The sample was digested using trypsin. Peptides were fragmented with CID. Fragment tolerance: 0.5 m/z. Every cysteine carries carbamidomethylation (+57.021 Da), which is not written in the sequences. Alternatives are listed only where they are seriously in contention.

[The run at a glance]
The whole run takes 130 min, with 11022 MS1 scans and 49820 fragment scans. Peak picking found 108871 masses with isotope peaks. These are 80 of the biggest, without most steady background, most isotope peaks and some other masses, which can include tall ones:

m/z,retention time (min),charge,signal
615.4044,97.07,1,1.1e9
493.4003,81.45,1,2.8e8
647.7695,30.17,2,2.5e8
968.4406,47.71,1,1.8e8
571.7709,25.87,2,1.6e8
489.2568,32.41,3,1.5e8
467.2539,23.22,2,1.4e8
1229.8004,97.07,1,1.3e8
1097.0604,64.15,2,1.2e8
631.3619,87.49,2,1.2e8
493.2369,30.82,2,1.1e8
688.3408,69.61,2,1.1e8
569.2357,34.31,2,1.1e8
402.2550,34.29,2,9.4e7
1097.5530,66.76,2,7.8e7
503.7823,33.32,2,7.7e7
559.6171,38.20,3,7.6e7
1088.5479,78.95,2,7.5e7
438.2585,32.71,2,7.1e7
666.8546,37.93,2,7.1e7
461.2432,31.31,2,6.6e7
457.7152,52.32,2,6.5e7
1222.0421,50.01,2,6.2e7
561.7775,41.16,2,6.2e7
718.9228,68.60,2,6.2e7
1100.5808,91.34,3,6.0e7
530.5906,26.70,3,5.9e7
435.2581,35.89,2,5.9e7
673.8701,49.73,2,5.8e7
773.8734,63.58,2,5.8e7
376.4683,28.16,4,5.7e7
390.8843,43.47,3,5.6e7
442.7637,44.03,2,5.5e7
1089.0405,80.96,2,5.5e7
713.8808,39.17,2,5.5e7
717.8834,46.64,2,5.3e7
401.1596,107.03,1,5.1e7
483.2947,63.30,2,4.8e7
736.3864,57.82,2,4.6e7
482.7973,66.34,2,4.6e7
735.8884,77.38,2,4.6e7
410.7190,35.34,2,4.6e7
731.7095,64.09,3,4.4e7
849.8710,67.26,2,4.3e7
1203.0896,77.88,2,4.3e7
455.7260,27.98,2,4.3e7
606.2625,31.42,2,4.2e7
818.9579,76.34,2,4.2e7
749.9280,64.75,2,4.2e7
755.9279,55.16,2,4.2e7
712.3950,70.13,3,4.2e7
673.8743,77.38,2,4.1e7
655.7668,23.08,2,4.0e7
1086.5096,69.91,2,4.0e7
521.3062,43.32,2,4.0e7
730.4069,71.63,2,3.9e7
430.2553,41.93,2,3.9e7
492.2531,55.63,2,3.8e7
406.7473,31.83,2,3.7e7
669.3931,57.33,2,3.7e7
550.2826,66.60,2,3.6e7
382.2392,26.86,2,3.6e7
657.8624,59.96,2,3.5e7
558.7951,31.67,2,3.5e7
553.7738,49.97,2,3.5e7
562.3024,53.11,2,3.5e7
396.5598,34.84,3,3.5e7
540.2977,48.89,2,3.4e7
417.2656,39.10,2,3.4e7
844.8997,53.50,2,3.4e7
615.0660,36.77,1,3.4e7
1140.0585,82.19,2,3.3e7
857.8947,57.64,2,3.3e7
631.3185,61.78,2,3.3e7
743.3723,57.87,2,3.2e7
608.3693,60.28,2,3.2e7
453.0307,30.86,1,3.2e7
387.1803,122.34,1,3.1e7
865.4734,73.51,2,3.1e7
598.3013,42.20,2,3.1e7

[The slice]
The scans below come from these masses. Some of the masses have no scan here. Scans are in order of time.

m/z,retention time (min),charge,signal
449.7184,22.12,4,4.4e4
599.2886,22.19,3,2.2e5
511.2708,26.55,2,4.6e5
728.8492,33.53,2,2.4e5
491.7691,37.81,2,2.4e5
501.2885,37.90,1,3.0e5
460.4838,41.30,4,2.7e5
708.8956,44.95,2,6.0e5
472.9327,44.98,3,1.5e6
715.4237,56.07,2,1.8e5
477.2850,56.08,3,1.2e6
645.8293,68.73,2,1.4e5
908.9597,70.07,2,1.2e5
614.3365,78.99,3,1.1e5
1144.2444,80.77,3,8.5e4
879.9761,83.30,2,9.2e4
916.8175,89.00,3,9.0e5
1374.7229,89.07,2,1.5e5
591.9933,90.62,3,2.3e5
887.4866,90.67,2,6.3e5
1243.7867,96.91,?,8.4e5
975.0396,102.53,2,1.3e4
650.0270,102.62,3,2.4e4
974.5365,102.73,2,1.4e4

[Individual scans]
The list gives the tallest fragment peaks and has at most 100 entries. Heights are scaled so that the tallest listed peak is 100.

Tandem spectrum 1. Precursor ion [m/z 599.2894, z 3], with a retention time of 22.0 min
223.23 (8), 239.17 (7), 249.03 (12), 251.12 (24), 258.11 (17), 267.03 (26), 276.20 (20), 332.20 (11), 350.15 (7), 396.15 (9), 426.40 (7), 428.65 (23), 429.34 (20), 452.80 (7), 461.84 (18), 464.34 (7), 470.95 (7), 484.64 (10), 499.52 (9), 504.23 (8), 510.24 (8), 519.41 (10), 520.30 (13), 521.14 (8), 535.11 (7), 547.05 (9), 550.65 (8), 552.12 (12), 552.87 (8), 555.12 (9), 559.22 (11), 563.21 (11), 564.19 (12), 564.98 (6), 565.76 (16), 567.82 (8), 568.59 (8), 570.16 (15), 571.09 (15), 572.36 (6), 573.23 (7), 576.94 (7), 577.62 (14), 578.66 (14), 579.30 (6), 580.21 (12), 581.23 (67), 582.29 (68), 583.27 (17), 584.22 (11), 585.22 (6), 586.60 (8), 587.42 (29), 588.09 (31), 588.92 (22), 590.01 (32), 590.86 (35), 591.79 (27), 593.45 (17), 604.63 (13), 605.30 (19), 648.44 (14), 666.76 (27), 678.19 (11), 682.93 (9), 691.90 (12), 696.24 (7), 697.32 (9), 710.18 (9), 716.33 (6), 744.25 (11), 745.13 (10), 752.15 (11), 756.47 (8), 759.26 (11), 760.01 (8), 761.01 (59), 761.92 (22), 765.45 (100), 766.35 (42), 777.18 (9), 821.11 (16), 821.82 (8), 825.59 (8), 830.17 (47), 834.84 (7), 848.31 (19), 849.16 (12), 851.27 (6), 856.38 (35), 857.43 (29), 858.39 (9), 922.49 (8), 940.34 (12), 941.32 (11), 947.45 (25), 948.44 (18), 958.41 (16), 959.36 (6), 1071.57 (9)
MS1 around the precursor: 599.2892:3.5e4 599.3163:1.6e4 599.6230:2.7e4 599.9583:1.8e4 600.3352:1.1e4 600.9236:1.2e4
Top hit: HEFSSPPSAPPKEEEK
Posterior probability: 0.99
Peak identities: y2 = 276.20 | y6 = 759.26 | y7 = 856.38 | y8++ = 464.34 | y12++ = 648.44 | y13++ = 691.90 | y14++ = 765.45 | y15++ = 830.17 | b2 = 267.03 | b4++ = 251.12 | b5 = 588.09 | b9 = 940.34 | b9++ = 470.95 | b10++ = 519.41 | b11++ = 567.82 | b13++ = 696.24 | b14++ = 761.01 | b15++ = 825.59 | y2-H2O = 258.11 | y14-H2O++ = 756.47 | b2-H2O = 249.03 | b3-H2O = 396.15 | b5-H2O = 570.16 | b8-H2O = 851.27 | b10-H2O++ = 510.24 | a2 = 239.17 | b9-H2O++ or y13+++ = 461.84 | parent-H2O+++ = 593.45

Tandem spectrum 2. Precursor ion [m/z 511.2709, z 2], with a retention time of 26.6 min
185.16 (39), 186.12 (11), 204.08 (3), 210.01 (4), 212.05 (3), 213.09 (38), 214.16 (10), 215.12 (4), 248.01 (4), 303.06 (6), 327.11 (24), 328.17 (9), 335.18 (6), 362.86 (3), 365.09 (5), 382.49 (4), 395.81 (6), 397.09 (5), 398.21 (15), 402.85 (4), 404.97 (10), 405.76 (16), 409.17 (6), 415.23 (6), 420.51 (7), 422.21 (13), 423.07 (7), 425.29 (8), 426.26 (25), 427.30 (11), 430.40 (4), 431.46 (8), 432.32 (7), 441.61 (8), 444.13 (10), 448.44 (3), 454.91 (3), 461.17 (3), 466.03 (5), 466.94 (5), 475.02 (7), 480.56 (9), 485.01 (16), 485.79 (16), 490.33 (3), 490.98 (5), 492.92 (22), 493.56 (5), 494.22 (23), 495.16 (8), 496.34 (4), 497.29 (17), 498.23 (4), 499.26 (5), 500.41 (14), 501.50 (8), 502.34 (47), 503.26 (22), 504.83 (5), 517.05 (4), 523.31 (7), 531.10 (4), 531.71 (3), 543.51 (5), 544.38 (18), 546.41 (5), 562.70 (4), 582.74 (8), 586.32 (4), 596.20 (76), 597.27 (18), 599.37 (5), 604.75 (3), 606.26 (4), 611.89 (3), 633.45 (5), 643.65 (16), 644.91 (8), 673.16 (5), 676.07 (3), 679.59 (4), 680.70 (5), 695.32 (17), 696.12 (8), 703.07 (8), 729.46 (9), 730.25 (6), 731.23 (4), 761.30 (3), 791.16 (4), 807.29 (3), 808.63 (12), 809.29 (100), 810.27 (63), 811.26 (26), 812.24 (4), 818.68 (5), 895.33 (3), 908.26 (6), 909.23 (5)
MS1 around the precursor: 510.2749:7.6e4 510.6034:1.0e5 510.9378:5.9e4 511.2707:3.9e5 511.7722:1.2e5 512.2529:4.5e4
Top hit: IVNVSSSMGK
Posterior probability: 0.99
Peak identities: y2 = 204.08 | y3 = 335.18 | y4 = 422.21 | y6 = 596.20 | y7 = 695.32 | y8 = 809.29 | b2 = 213.09 | b3 = 327.11 | b4 = 426.26 | b4-NH3 = 409.17 | a2 = 185.16 | a4 = 398.21 | parent-H2O++ = 502.34 | y6 13C = 597.27 | y8 13C = 810.27

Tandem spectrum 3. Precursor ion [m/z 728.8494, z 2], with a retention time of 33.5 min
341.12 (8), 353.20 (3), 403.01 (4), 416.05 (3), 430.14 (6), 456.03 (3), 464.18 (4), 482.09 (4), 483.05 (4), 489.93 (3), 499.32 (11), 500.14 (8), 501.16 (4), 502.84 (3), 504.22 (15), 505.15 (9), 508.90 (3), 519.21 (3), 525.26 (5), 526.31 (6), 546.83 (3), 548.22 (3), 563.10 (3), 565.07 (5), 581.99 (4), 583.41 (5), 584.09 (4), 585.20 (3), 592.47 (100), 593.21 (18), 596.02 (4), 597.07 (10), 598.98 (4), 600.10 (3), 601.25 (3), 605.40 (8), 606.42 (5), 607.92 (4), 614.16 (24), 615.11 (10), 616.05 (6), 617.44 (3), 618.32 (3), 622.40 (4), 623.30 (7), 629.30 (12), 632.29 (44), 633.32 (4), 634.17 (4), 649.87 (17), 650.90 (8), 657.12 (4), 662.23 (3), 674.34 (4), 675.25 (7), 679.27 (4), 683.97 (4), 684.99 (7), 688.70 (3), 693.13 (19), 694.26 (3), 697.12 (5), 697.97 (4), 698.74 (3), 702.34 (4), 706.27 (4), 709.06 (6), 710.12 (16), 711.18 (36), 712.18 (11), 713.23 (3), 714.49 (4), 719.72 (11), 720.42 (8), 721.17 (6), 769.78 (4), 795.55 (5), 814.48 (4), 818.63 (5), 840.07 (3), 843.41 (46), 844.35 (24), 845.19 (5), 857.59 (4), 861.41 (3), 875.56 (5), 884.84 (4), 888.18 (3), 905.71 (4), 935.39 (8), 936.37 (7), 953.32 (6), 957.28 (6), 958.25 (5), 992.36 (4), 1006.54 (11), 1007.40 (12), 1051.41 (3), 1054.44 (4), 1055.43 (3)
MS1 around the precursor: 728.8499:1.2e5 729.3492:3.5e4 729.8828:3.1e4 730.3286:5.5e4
Top hit: GTDPENPELTVER
Posterior probability: 0.99
Peak identities: y4 = 504.22 | y7 = 843.41 | y10++ = 592.47 | y11++ = 649.87 | b5 = 500.14 | b6 = 614.16 | b7 = 711.18 | b9 = 953.32 | b10 = 1054.44 | b5-H2O = 482.09 | b6-NH3 = 597.07 | b9-H2O = 935.39 | parent-H2O++ = 719.72 | b6 13C = 615.11 | b7 13C = 712.18 | y7 13C = 844.35 | b10 13C = 1055.43

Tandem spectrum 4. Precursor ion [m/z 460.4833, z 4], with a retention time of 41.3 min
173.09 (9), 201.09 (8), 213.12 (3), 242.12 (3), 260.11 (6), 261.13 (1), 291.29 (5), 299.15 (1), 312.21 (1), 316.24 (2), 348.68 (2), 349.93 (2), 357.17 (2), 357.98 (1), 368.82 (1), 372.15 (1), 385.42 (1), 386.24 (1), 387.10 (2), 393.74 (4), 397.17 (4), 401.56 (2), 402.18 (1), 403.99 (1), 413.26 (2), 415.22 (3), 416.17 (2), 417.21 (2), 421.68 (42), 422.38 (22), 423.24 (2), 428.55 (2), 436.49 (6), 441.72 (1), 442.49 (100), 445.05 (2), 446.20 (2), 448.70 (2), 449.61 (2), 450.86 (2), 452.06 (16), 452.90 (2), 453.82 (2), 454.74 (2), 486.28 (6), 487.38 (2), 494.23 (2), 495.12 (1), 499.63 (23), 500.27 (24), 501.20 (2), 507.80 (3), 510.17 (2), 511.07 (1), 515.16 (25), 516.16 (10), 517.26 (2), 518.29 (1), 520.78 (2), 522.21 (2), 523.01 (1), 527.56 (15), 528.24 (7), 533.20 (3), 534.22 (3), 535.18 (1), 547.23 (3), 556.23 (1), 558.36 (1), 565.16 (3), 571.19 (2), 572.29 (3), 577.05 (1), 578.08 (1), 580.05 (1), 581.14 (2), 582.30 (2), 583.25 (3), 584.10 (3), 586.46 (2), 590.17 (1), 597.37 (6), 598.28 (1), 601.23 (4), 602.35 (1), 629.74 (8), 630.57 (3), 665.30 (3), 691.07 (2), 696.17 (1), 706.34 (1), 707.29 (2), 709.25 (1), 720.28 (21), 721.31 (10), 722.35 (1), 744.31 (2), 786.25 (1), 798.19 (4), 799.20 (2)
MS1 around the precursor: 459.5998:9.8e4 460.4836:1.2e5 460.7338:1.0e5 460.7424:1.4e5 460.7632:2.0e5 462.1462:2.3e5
Top hit: RGWDVREDEDALHLK
Posterior probability: 0.99
Peak identities: y2 = 260.11 | y3 = 397.17 | y4 = 510.17 | y7++ = 413.26 | y11+++ = 442.49 | y12++ = 720.28 | b3++ = 201.09 | b4 = 515.16 | b8++ = 507.80 | b9++ = 572.29 | b10++ = 629.74 | b11++ = 665.30 | b13+++ = 527.56 | y2-H2O = 242.12 | b4 13C = 516.16

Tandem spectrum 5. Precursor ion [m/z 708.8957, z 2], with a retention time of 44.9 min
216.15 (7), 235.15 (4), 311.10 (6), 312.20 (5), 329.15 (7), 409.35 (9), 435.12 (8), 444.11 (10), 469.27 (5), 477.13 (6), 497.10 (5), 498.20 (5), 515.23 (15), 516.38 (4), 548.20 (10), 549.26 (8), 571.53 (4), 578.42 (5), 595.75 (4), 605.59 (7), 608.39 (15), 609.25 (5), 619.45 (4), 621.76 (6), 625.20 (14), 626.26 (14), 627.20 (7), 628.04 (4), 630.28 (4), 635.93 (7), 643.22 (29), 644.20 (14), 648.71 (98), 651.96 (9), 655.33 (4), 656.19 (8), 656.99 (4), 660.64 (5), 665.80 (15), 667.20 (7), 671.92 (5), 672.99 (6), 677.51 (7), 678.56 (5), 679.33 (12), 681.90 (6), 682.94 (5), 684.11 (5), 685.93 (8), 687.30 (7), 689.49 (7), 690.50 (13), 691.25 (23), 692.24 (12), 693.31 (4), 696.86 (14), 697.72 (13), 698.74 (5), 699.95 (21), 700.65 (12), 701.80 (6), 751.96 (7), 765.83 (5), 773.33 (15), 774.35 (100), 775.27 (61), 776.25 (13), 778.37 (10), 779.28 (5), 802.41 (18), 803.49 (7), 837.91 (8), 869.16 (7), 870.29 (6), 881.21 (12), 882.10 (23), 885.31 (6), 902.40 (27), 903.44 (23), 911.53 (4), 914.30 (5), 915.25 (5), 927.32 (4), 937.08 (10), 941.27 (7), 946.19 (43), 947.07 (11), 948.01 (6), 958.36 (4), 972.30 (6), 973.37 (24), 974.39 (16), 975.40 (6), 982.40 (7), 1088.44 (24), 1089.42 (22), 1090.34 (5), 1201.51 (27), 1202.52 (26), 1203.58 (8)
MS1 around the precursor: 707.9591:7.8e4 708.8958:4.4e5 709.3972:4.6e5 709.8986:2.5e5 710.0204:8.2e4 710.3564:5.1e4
Top hit: SKLDAQPELFIR
Posterior probability: 0.99
Peak identities: y3 = 435.12 | y4 = 548.20 | y6 = 774.35 | y7 = 902.40 | y8 = 973.37 | y9 = 1088.44 | y10 = 1201.51 | b2 = 216.15 | b3 = 329.15 | b4 = 444.11 | b5 = 515.23 | b6 = 643.22 | b9 = 982.40 | b3-H2O = 311.10 | b5-H2O = 497.10 | b6-H2O = 625.20 | parent-H2O++ = 699.95 | b5 13C = 516.38 | b6 13C = 644.20 | y6 13C = 775.27 | y8 13C = 974.39 | y10 13C = 1202.52

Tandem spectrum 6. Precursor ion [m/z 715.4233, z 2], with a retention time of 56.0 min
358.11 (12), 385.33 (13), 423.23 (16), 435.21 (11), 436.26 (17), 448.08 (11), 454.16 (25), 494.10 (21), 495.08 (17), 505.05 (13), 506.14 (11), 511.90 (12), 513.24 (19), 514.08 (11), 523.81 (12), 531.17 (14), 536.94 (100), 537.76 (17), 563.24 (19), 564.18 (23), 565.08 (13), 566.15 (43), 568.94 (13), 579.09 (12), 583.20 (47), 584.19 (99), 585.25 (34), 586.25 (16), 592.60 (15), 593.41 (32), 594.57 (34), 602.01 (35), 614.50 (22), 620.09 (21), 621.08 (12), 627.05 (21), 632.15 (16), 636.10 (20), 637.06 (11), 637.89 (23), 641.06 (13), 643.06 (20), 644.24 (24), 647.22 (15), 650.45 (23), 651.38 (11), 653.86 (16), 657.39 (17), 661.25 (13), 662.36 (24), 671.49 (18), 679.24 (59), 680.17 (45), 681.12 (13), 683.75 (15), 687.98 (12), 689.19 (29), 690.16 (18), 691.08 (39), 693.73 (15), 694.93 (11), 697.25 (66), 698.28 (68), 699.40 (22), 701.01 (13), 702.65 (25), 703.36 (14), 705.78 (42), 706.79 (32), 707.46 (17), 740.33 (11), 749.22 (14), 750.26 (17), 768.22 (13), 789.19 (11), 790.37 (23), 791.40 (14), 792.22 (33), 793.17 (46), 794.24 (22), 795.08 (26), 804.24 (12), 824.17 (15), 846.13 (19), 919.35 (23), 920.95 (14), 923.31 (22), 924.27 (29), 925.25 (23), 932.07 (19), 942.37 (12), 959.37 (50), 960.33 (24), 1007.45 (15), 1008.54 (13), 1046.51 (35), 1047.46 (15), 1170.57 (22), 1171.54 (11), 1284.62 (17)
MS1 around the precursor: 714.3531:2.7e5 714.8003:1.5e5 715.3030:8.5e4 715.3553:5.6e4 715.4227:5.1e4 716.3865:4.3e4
Top hit: LEDLRIPVAYIK
Posterior probability: 0.95
Peak identities: y3 = 423.23 | y4 = 494.10 | y5 = 593.41 | y8 = 959.37 | y9++ = 536.94 | y10++ = 594.57 | b3 = 358.11 | b6 = 740.33 | b9 = 1007.45 | b10 = 1170.57 | y8 13C = 960.33 | b10 13C = 1171.54

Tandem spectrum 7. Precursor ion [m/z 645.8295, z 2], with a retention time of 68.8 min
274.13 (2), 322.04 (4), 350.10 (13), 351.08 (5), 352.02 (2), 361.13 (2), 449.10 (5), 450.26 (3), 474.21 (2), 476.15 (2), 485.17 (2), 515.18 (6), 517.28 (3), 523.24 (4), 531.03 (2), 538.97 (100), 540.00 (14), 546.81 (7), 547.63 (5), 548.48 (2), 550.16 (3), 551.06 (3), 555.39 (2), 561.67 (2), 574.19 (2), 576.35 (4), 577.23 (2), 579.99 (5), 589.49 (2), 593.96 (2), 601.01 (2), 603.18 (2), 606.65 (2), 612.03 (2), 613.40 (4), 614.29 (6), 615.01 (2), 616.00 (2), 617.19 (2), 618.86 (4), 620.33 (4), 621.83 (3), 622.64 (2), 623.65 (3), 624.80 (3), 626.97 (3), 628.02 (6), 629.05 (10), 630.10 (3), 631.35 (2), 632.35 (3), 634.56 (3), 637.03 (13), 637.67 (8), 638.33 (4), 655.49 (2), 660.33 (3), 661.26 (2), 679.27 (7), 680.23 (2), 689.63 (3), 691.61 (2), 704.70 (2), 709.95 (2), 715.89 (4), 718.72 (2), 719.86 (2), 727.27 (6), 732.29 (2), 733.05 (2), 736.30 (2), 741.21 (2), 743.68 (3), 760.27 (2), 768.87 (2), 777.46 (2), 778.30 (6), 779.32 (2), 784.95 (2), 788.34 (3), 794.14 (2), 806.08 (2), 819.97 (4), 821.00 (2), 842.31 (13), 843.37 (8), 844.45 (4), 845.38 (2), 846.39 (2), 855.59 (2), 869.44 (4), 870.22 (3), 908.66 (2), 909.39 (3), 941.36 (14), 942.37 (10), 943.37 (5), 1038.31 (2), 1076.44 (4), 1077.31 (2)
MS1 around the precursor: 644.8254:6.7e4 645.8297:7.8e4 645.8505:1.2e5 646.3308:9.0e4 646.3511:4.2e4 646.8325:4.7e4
Top hit: YWVYEYLVR
Posterior probability: 0.90
Peak identities: y4 = 550.16 | y5 = 679.27 | y6 = 842.31 | y7 = 941.36 | b2 = 350.10 | b3 = 449.10 | a2 = 322.04 | parent-H2O++ = 637.03 | y5 13C = 680.23 | y6 13C = 843.37 | y7 13C = 942.37

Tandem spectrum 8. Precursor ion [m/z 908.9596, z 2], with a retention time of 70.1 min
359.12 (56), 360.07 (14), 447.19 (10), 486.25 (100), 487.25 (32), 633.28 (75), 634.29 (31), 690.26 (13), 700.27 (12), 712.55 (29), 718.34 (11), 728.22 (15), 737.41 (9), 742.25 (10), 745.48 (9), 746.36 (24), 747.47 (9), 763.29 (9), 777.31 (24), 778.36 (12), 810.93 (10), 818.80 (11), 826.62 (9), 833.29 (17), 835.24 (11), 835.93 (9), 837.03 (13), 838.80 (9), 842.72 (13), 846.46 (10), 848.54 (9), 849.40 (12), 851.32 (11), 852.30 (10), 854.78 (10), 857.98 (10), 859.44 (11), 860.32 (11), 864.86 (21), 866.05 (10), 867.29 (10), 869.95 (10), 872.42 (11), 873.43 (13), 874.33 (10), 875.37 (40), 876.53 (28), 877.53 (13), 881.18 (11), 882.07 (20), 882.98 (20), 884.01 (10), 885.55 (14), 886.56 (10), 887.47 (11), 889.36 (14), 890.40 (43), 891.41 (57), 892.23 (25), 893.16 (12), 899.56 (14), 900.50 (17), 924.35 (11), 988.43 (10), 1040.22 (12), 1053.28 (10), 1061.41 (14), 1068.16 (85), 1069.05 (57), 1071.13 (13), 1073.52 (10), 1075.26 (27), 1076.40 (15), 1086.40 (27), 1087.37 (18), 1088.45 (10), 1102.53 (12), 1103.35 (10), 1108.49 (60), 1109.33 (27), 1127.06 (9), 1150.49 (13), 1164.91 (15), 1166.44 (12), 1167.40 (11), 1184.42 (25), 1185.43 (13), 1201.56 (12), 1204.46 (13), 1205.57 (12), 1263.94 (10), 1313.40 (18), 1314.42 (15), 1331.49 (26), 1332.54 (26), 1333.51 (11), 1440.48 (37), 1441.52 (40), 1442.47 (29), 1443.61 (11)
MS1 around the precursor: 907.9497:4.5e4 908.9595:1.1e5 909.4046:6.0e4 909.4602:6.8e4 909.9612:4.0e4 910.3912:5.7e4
Top hit: YYSAQESIELFPTLR
Posterior probability: 0.99
Peak identities: y4 = 486.25 | y5 = 633.28 | y6 = 746.36 | y7 = 875.37 | y8 = 988.43 | y10 = 1204.46 | y11 = 1332.54 | b6 = 742.25 | b10 = 1184.42 | b11 = 1331.49 | b10-H2O = 1166.44 | y4 13C = 487.25 | y5 13C = 634.29 | y6 13C = 747.47 | y7 13C = 876.53 | b10 13C = 1185.43 | y10 13C = 1205.57 | y11 13C = 1333.51

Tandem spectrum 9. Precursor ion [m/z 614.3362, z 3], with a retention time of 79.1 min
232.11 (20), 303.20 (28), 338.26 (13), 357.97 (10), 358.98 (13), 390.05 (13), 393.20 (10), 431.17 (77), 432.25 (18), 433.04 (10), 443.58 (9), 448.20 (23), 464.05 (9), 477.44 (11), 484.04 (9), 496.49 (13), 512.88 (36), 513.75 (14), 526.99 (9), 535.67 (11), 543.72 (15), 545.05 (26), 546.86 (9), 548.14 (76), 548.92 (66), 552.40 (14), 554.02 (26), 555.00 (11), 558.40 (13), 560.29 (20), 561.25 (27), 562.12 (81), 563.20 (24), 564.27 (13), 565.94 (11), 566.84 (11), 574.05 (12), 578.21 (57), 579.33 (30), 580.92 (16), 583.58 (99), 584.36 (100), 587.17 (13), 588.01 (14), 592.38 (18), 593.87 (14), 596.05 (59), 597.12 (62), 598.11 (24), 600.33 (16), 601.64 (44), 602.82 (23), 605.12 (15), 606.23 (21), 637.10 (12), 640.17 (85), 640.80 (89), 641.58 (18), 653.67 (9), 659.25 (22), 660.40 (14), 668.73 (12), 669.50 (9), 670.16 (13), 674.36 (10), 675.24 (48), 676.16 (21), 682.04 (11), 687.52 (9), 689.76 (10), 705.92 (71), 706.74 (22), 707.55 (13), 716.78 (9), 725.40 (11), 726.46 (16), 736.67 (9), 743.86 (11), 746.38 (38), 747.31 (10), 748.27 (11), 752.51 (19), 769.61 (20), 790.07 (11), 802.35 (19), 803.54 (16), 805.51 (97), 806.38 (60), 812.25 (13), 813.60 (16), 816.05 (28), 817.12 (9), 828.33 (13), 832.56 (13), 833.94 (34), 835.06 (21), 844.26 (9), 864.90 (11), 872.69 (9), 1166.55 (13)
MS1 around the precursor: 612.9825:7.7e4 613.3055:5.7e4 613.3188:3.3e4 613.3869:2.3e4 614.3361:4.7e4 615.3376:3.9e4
Top hit: IPATLIADSAAAALMQAGR
Posterior probability: 0.90
Peak identities: y2 = 232.11 | y3 = 303.20 | y4 = 431.17 | y5 = 562.12 | y6 = 675.24 | y7 = 746.38 | y17++ = 816.05 | b10++ = 477.44 | b11++ = 512.88 | b12++ = 548.14 | b13 = 1166.55 | b13++ = 583.58 | b14++ = 640.80 | b15++ = 705.92 | b17++ = 805.51 | b18++ = 833.94 | y4 13C = 432.25 | y5 13C = 563.20 | y6 13C = 676.16 | y7 13C = 747.31

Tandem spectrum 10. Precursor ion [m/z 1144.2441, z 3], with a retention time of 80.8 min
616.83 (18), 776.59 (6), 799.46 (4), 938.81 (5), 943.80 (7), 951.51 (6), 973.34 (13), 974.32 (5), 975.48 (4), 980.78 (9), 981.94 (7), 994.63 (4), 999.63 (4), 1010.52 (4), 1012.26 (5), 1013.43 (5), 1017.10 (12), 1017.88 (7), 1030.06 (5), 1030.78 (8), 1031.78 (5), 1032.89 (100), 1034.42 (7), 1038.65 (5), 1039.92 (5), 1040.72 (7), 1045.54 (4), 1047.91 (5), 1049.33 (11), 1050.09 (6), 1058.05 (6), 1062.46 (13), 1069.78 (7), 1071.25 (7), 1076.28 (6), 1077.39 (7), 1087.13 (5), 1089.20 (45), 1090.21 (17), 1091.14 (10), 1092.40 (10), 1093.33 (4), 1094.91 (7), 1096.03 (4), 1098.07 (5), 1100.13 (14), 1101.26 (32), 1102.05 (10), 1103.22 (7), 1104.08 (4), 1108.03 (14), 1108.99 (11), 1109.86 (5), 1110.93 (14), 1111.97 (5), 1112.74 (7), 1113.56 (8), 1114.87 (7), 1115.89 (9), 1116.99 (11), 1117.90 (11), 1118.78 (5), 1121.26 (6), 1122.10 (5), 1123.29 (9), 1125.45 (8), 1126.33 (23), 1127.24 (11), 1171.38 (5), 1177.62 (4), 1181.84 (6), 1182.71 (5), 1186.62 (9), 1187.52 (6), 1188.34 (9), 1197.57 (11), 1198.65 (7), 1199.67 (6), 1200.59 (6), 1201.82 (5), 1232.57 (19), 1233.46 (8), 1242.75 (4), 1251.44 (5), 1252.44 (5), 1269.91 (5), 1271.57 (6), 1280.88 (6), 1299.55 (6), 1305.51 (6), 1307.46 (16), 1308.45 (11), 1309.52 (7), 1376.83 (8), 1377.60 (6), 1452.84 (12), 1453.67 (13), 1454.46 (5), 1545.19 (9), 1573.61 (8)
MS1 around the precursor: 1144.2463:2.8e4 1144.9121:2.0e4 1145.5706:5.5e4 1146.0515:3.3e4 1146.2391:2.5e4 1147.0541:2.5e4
Top hit: VGQGPSPPIGFQVAAHYVAM(ox)VPSGQIFDSSLEK as its M+1 isotope
Posterior probability: 0.50
Peak identities: y12 = 1307.46 | y22++ = 1197.57 | y27++ = 1452.84 | y29++ = 1545.19 | y30++ = 1573.61 | b21++ = 1062.46 | y30+++ or y9-NH3 = 1049.33 | b22++ or y32+++ = 1110.93 | y12 13C = 1308.45

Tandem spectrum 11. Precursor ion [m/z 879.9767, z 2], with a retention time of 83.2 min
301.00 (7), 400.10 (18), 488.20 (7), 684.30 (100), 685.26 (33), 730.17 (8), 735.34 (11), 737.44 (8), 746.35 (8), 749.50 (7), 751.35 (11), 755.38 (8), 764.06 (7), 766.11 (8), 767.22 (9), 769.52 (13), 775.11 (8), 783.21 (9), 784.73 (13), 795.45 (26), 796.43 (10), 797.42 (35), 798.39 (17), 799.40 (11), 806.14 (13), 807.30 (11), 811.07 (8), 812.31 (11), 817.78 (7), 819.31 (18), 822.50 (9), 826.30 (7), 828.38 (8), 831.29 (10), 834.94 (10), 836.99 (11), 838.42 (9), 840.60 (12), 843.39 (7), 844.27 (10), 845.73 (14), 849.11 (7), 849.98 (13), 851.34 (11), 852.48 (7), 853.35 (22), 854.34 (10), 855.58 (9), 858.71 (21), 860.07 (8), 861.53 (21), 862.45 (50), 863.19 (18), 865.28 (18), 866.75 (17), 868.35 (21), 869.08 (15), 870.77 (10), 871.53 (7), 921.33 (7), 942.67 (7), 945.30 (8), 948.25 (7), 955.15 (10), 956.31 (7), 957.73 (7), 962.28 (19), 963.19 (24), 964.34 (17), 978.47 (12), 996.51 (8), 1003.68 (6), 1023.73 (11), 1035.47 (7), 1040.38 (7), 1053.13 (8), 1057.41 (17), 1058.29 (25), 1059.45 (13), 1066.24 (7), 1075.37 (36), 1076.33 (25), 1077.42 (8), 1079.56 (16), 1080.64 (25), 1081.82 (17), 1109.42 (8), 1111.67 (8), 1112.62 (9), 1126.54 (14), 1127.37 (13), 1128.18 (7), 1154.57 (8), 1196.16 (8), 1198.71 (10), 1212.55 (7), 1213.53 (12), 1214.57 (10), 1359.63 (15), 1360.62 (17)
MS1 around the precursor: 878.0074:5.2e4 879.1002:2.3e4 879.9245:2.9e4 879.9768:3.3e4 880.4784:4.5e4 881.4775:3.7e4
Top hit: NWVFTDQALPVDLLK
Posterior probability: 0.99
Peak identities: y4 = 488.20 | y6 = 684.30 | y7 = 797.42 | y8 = 868.35 | y9 = 996.51 | y11 = 1212.55 | y12 = 1359.63 | b2 = 301.00 | b3 = 400.10 | b8 = 962.28 | b9 = 1075.37 | y9-H2O = 978.47 | b8-NH3 = 945.30 | b9-H2O = 1057.41 | b10-H2O = 1154.57 | parent-H2O++ = 870.77 | y6 13C = 685.26 | y7 13C = 798.39 | b9 13C = 1076.33

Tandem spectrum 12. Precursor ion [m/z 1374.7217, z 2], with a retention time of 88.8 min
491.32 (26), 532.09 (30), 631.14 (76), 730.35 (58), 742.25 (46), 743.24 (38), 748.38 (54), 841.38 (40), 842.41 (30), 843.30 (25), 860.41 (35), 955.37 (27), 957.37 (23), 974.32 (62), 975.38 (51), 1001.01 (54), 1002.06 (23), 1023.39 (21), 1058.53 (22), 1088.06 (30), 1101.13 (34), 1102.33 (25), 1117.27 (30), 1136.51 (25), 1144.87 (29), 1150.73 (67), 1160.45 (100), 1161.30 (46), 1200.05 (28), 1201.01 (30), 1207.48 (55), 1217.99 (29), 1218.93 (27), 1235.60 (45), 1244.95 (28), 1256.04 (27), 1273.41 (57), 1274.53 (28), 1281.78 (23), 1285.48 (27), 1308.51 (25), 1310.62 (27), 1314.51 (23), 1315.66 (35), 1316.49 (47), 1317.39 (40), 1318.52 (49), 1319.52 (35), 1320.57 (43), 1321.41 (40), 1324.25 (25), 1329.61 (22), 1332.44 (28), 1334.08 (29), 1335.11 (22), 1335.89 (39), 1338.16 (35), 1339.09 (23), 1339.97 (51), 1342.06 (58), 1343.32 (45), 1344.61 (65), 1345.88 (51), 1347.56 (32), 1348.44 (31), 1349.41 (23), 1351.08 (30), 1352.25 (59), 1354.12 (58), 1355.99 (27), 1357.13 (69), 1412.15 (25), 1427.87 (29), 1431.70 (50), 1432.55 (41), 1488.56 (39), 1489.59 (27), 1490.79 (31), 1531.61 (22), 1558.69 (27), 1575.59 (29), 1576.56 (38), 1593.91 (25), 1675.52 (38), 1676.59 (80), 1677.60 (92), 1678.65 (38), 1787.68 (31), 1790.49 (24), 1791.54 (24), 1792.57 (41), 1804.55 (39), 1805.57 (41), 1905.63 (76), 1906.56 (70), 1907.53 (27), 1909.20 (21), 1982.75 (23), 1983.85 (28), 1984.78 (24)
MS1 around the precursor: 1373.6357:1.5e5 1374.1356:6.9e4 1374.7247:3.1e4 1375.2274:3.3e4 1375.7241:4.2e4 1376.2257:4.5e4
Top hit: YWVVSLPVQTSGSALWNQLQGSISK
Posterior probability: 0.99
Peak identities: y5 = 491.32 | y8 = 860.41 | y9 = 974.32 | y10 = 1160.45 | y11 = 1273.41 | y12 = 1344.61 | y13 = 1431.70 | y14 = 1488.56 | y15 = 1575.59 | y16 = 1676.59 | y17 = 1804.55 | y19++ = 1001.01 | y21++ = 1101.13 | y22++ = 1150.73 | y23++ = 1200.05 | b6 = 748.38 | y9-NH3 = 957.37 | y15-NH3 = 1558.69 | b6-H2O = 730.35 | y10 13C = 1161.30 | y11 13C = 1274.53 | y13 13C = 1432.55 | y14 13C = 1489.59 | y16 13C = 1677.60 | y17 13C = 1805.57

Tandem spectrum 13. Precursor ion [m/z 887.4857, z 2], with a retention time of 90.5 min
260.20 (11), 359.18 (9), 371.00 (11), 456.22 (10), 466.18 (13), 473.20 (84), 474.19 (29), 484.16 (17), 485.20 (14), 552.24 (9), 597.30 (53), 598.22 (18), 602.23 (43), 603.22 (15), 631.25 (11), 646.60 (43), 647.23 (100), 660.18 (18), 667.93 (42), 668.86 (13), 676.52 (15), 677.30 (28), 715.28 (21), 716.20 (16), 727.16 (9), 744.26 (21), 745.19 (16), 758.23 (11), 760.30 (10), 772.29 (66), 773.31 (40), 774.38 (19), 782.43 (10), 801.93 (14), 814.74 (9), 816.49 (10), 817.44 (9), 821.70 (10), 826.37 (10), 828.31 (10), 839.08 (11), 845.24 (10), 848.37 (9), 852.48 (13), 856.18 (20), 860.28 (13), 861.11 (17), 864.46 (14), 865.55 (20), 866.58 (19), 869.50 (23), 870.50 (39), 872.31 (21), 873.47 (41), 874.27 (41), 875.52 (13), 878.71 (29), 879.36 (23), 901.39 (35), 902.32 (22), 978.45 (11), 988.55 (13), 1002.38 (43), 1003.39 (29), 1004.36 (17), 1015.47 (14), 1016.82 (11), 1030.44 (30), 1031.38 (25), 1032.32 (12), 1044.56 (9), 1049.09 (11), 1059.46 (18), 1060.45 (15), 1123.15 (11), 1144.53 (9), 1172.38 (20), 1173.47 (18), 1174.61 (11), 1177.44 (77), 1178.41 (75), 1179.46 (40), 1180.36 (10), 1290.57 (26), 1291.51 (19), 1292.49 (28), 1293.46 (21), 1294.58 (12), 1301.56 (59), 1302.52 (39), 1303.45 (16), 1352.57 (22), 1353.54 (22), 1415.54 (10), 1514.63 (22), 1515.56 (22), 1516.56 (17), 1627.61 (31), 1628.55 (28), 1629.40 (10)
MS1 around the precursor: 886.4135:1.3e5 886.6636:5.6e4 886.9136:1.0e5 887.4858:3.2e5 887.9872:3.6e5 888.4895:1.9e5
Top hit: AALDLIFEEGLENVIK
Posterior probability: 0.99
Peak identities: y2 = 260.20 | y3 = 359.18 | y4 = 473.20 | y5 = 602.23 | y6 = 715.28 | y7 = 772.29 | y8 = 901.39 | y9 = 1030.44 | y10 = 1177.44 | y11 = 1290.57 | y14++ = 816.49 | b4 = 371.00 | b5 = 484.16 | b6 = 597.30 | b7 = 744.26 | b8 = 873.47 | b9 = 1002.38 | b10 = 1059.46 | b12 = 1301.56 | b13 = 1415.54 | b14 = 1514.63 | b15 = 1627.61 | b5-H2O = 466.18 | a11 = 1144.53 | a5 or y4-NH3 = 456.22 | y4 13C = 474.19 | b6 13C = 598.22 | y5 13C = 603.22 | y7 13C = 773.31 | y8 13C = 902.32 | b9 13C = 1003.39 | y9 13C = 1031.38 | b10 13C = 1060.45 | y11 13C = 1291.51 | b12 13C = 1302.52 | b14 13C = 1515.56 | b15 13C = 1628.55

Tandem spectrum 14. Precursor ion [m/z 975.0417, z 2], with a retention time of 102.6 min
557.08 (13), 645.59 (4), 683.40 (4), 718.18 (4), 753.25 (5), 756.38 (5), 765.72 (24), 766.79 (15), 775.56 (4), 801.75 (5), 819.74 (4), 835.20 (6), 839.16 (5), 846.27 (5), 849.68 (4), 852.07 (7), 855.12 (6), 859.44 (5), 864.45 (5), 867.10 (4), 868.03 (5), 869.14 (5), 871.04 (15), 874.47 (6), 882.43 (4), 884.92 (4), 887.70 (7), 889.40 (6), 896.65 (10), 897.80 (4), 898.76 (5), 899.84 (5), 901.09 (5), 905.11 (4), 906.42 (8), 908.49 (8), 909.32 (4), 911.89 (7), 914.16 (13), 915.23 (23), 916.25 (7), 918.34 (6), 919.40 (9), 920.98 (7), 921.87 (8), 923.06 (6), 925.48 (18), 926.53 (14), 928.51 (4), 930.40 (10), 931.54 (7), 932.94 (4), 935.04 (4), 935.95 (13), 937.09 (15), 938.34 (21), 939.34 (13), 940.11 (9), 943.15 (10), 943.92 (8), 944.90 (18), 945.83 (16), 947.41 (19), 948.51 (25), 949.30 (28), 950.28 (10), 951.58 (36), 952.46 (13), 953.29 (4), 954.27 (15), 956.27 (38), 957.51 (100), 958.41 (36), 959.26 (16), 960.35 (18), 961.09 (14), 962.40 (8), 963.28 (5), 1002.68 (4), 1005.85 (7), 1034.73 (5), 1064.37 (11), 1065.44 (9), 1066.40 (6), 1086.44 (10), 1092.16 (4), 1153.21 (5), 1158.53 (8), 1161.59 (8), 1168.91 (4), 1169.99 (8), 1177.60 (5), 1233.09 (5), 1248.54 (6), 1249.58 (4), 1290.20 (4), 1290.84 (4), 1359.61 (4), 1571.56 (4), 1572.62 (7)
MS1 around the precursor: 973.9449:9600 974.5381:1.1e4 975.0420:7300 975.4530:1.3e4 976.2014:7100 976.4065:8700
Top hit: VLMENLAIEAFQVLMVK as its M+1 isotope
Posterior probability: 0.40
Runners-up: VYGGEARISTLRQVFPR (confidence 0.05)
More than one sequence is compatible with the scan.
Peak identities under the best match: y7 = 864.45 | y9 = 1064.37 | y10 = 1177.60 | b12 = 1359.61 | b6-NH3 = 683.40 | b7-H2O = 753.25 | y9 13C = 1065.44

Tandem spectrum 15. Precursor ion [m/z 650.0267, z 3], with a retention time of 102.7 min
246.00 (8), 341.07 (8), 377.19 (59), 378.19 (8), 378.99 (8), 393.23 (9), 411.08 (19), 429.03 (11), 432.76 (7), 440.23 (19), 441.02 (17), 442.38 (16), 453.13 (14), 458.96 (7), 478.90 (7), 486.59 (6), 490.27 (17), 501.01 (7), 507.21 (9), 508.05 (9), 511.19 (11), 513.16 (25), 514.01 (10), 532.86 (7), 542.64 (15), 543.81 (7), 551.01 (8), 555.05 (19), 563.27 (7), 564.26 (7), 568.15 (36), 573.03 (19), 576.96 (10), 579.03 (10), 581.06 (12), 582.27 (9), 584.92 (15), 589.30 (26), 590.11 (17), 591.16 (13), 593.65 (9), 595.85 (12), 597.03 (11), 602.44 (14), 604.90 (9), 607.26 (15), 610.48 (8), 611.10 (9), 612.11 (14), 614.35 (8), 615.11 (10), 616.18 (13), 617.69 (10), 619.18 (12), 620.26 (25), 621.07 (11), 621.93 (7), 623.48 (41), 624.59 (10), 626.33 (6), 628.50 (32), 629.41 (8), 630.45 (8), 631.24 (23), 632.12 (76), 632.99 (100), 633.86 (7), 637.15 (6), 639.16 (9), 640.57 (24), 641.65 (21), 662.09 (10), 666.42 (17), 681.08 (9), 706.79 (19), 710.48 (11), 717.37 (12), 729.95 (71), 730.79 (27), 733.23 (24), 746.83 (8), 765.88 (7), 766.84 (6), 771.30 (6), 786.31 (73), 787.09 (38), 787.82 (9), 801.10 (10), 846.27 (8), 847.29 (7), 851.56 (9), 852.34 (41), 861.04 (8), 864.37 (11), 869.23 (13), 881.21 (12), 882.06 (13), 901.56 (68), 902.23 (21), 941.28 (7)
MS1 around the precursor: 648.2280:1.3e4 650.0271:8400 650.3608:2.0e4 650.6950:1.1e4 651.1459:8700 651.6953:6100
Top hit: VLMENLAIEAFQVLMVK
Posterior probability: 0.90
Peak identities: y3 = 377.19 | y4 = 490.27 | y6 = 717.37 | y7 = 864.37 | y7++ = 432.76 | y9++ = 532.86 | b7 = 771.30 | b13++ = 729.95 | b14++ = 786.31 | b15++ = 852.34 | b16++ = 901.56 | y5 or y10++ = 589.30 | y3 13C = 378.19

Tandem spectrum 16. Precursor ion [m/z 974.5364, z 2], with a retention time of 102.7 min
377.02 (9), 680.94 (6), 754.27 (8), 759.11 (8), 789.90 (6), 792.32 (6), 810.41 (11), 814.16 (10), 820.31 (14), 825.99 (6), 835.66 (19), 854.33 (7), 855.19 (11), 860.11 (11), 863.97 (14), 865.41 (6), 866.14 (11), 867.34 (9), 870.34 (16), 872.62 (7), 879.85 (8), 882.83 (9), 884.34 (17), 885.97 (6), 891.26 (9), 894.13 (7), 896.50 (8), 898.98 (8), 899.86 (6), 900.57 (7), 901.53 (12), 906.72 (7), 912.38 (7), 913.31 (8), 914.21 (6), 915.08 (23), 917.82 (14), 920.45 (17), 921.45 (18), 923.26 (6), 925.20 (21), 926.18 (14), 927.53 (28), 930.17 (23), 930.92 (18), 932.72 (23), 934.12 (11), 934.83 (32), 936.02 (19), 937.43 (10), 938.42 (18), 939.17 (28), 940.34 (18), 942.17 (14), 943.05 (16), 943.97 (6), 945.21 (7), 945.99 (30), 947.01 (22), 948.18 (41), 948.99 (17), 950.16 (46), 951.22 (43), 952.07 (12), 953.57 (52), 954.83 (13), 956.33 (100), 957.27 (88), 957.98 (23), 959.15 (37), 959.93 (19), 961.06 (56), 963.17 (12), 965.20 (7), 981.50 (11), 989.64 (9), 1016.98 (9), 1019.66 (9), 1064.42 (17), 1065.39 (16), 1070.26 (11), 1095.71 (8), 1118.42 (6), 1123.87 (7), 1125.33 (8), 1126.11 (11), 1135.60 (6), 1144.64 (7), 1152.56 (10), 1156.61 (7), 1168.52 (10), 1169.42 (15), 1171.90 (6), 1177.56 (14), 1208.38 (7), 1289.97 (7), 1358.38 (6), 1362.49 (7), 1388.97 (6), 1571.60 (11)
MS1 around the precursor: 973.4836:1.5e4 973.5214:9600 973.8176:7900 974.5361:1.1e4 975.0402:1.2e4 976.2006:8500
Top hit: VLMENLAIEAFQVLMVK
Posterior probability: 0.55
Peak identities: y3 = 377.02 | y9 = 1064.42 | y10 = 1177.56 | y16++ = 925.20 | b8 = 884.34 | b7-NH3 = 754.27

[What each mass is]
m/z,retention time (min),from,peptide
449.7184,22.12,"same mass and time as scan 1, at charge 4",HEFSSPPSAPPKEEEK
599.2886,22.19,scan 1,HEFSSPPSAPPKEEEK
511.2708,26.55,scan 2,IVNVSSSMGK
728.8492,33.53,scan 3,GTDPENPELTVER
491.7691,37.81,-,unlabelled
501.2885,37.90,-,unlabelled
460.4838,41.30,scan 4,RGWDVREDEDALHLK
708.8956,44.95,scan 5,SKLDAQPELFIR
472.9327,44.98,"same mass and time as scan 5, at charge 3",SKLDAQPELFIR
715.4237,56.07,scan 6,LEDLRIPVAYIK
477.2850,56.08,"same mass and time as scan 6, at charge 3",LEDLRIPVAYIK
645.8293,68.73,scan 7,YWVYEYLVR
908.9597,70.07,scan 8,YYSAQESIELFPTLR
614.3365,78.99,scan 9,IPATLIADSAAAALMQAGR
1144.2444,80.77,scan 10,VGQGPSPPIGFQVAAHYVAM(ox)VPSGQIFDSSLEK as its M+1 isotope (uncertain)
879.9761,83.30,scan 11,NWVFTDQALPVDLLK
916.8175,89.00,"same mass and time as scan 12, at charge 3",YWVVSLPVQTSGSALWNQLQGSISK
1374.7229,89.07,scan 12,YWVVSLPVQTSGSALWNQLQGSISK
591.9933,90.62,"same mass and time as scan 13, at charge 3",AALDLIFEEGLENVIK
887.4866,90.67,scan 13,AALDLIFEEGLENVIK
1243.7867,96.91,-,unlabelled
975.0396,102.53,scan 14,VLMENLAIEAFQVLMVK as its M+1 isotope (only a guess)
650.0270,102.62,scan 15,VLMENLAIEAFQVLMVK
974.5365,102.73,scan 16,VLMENLAIEAFQVLMVK (uncertain)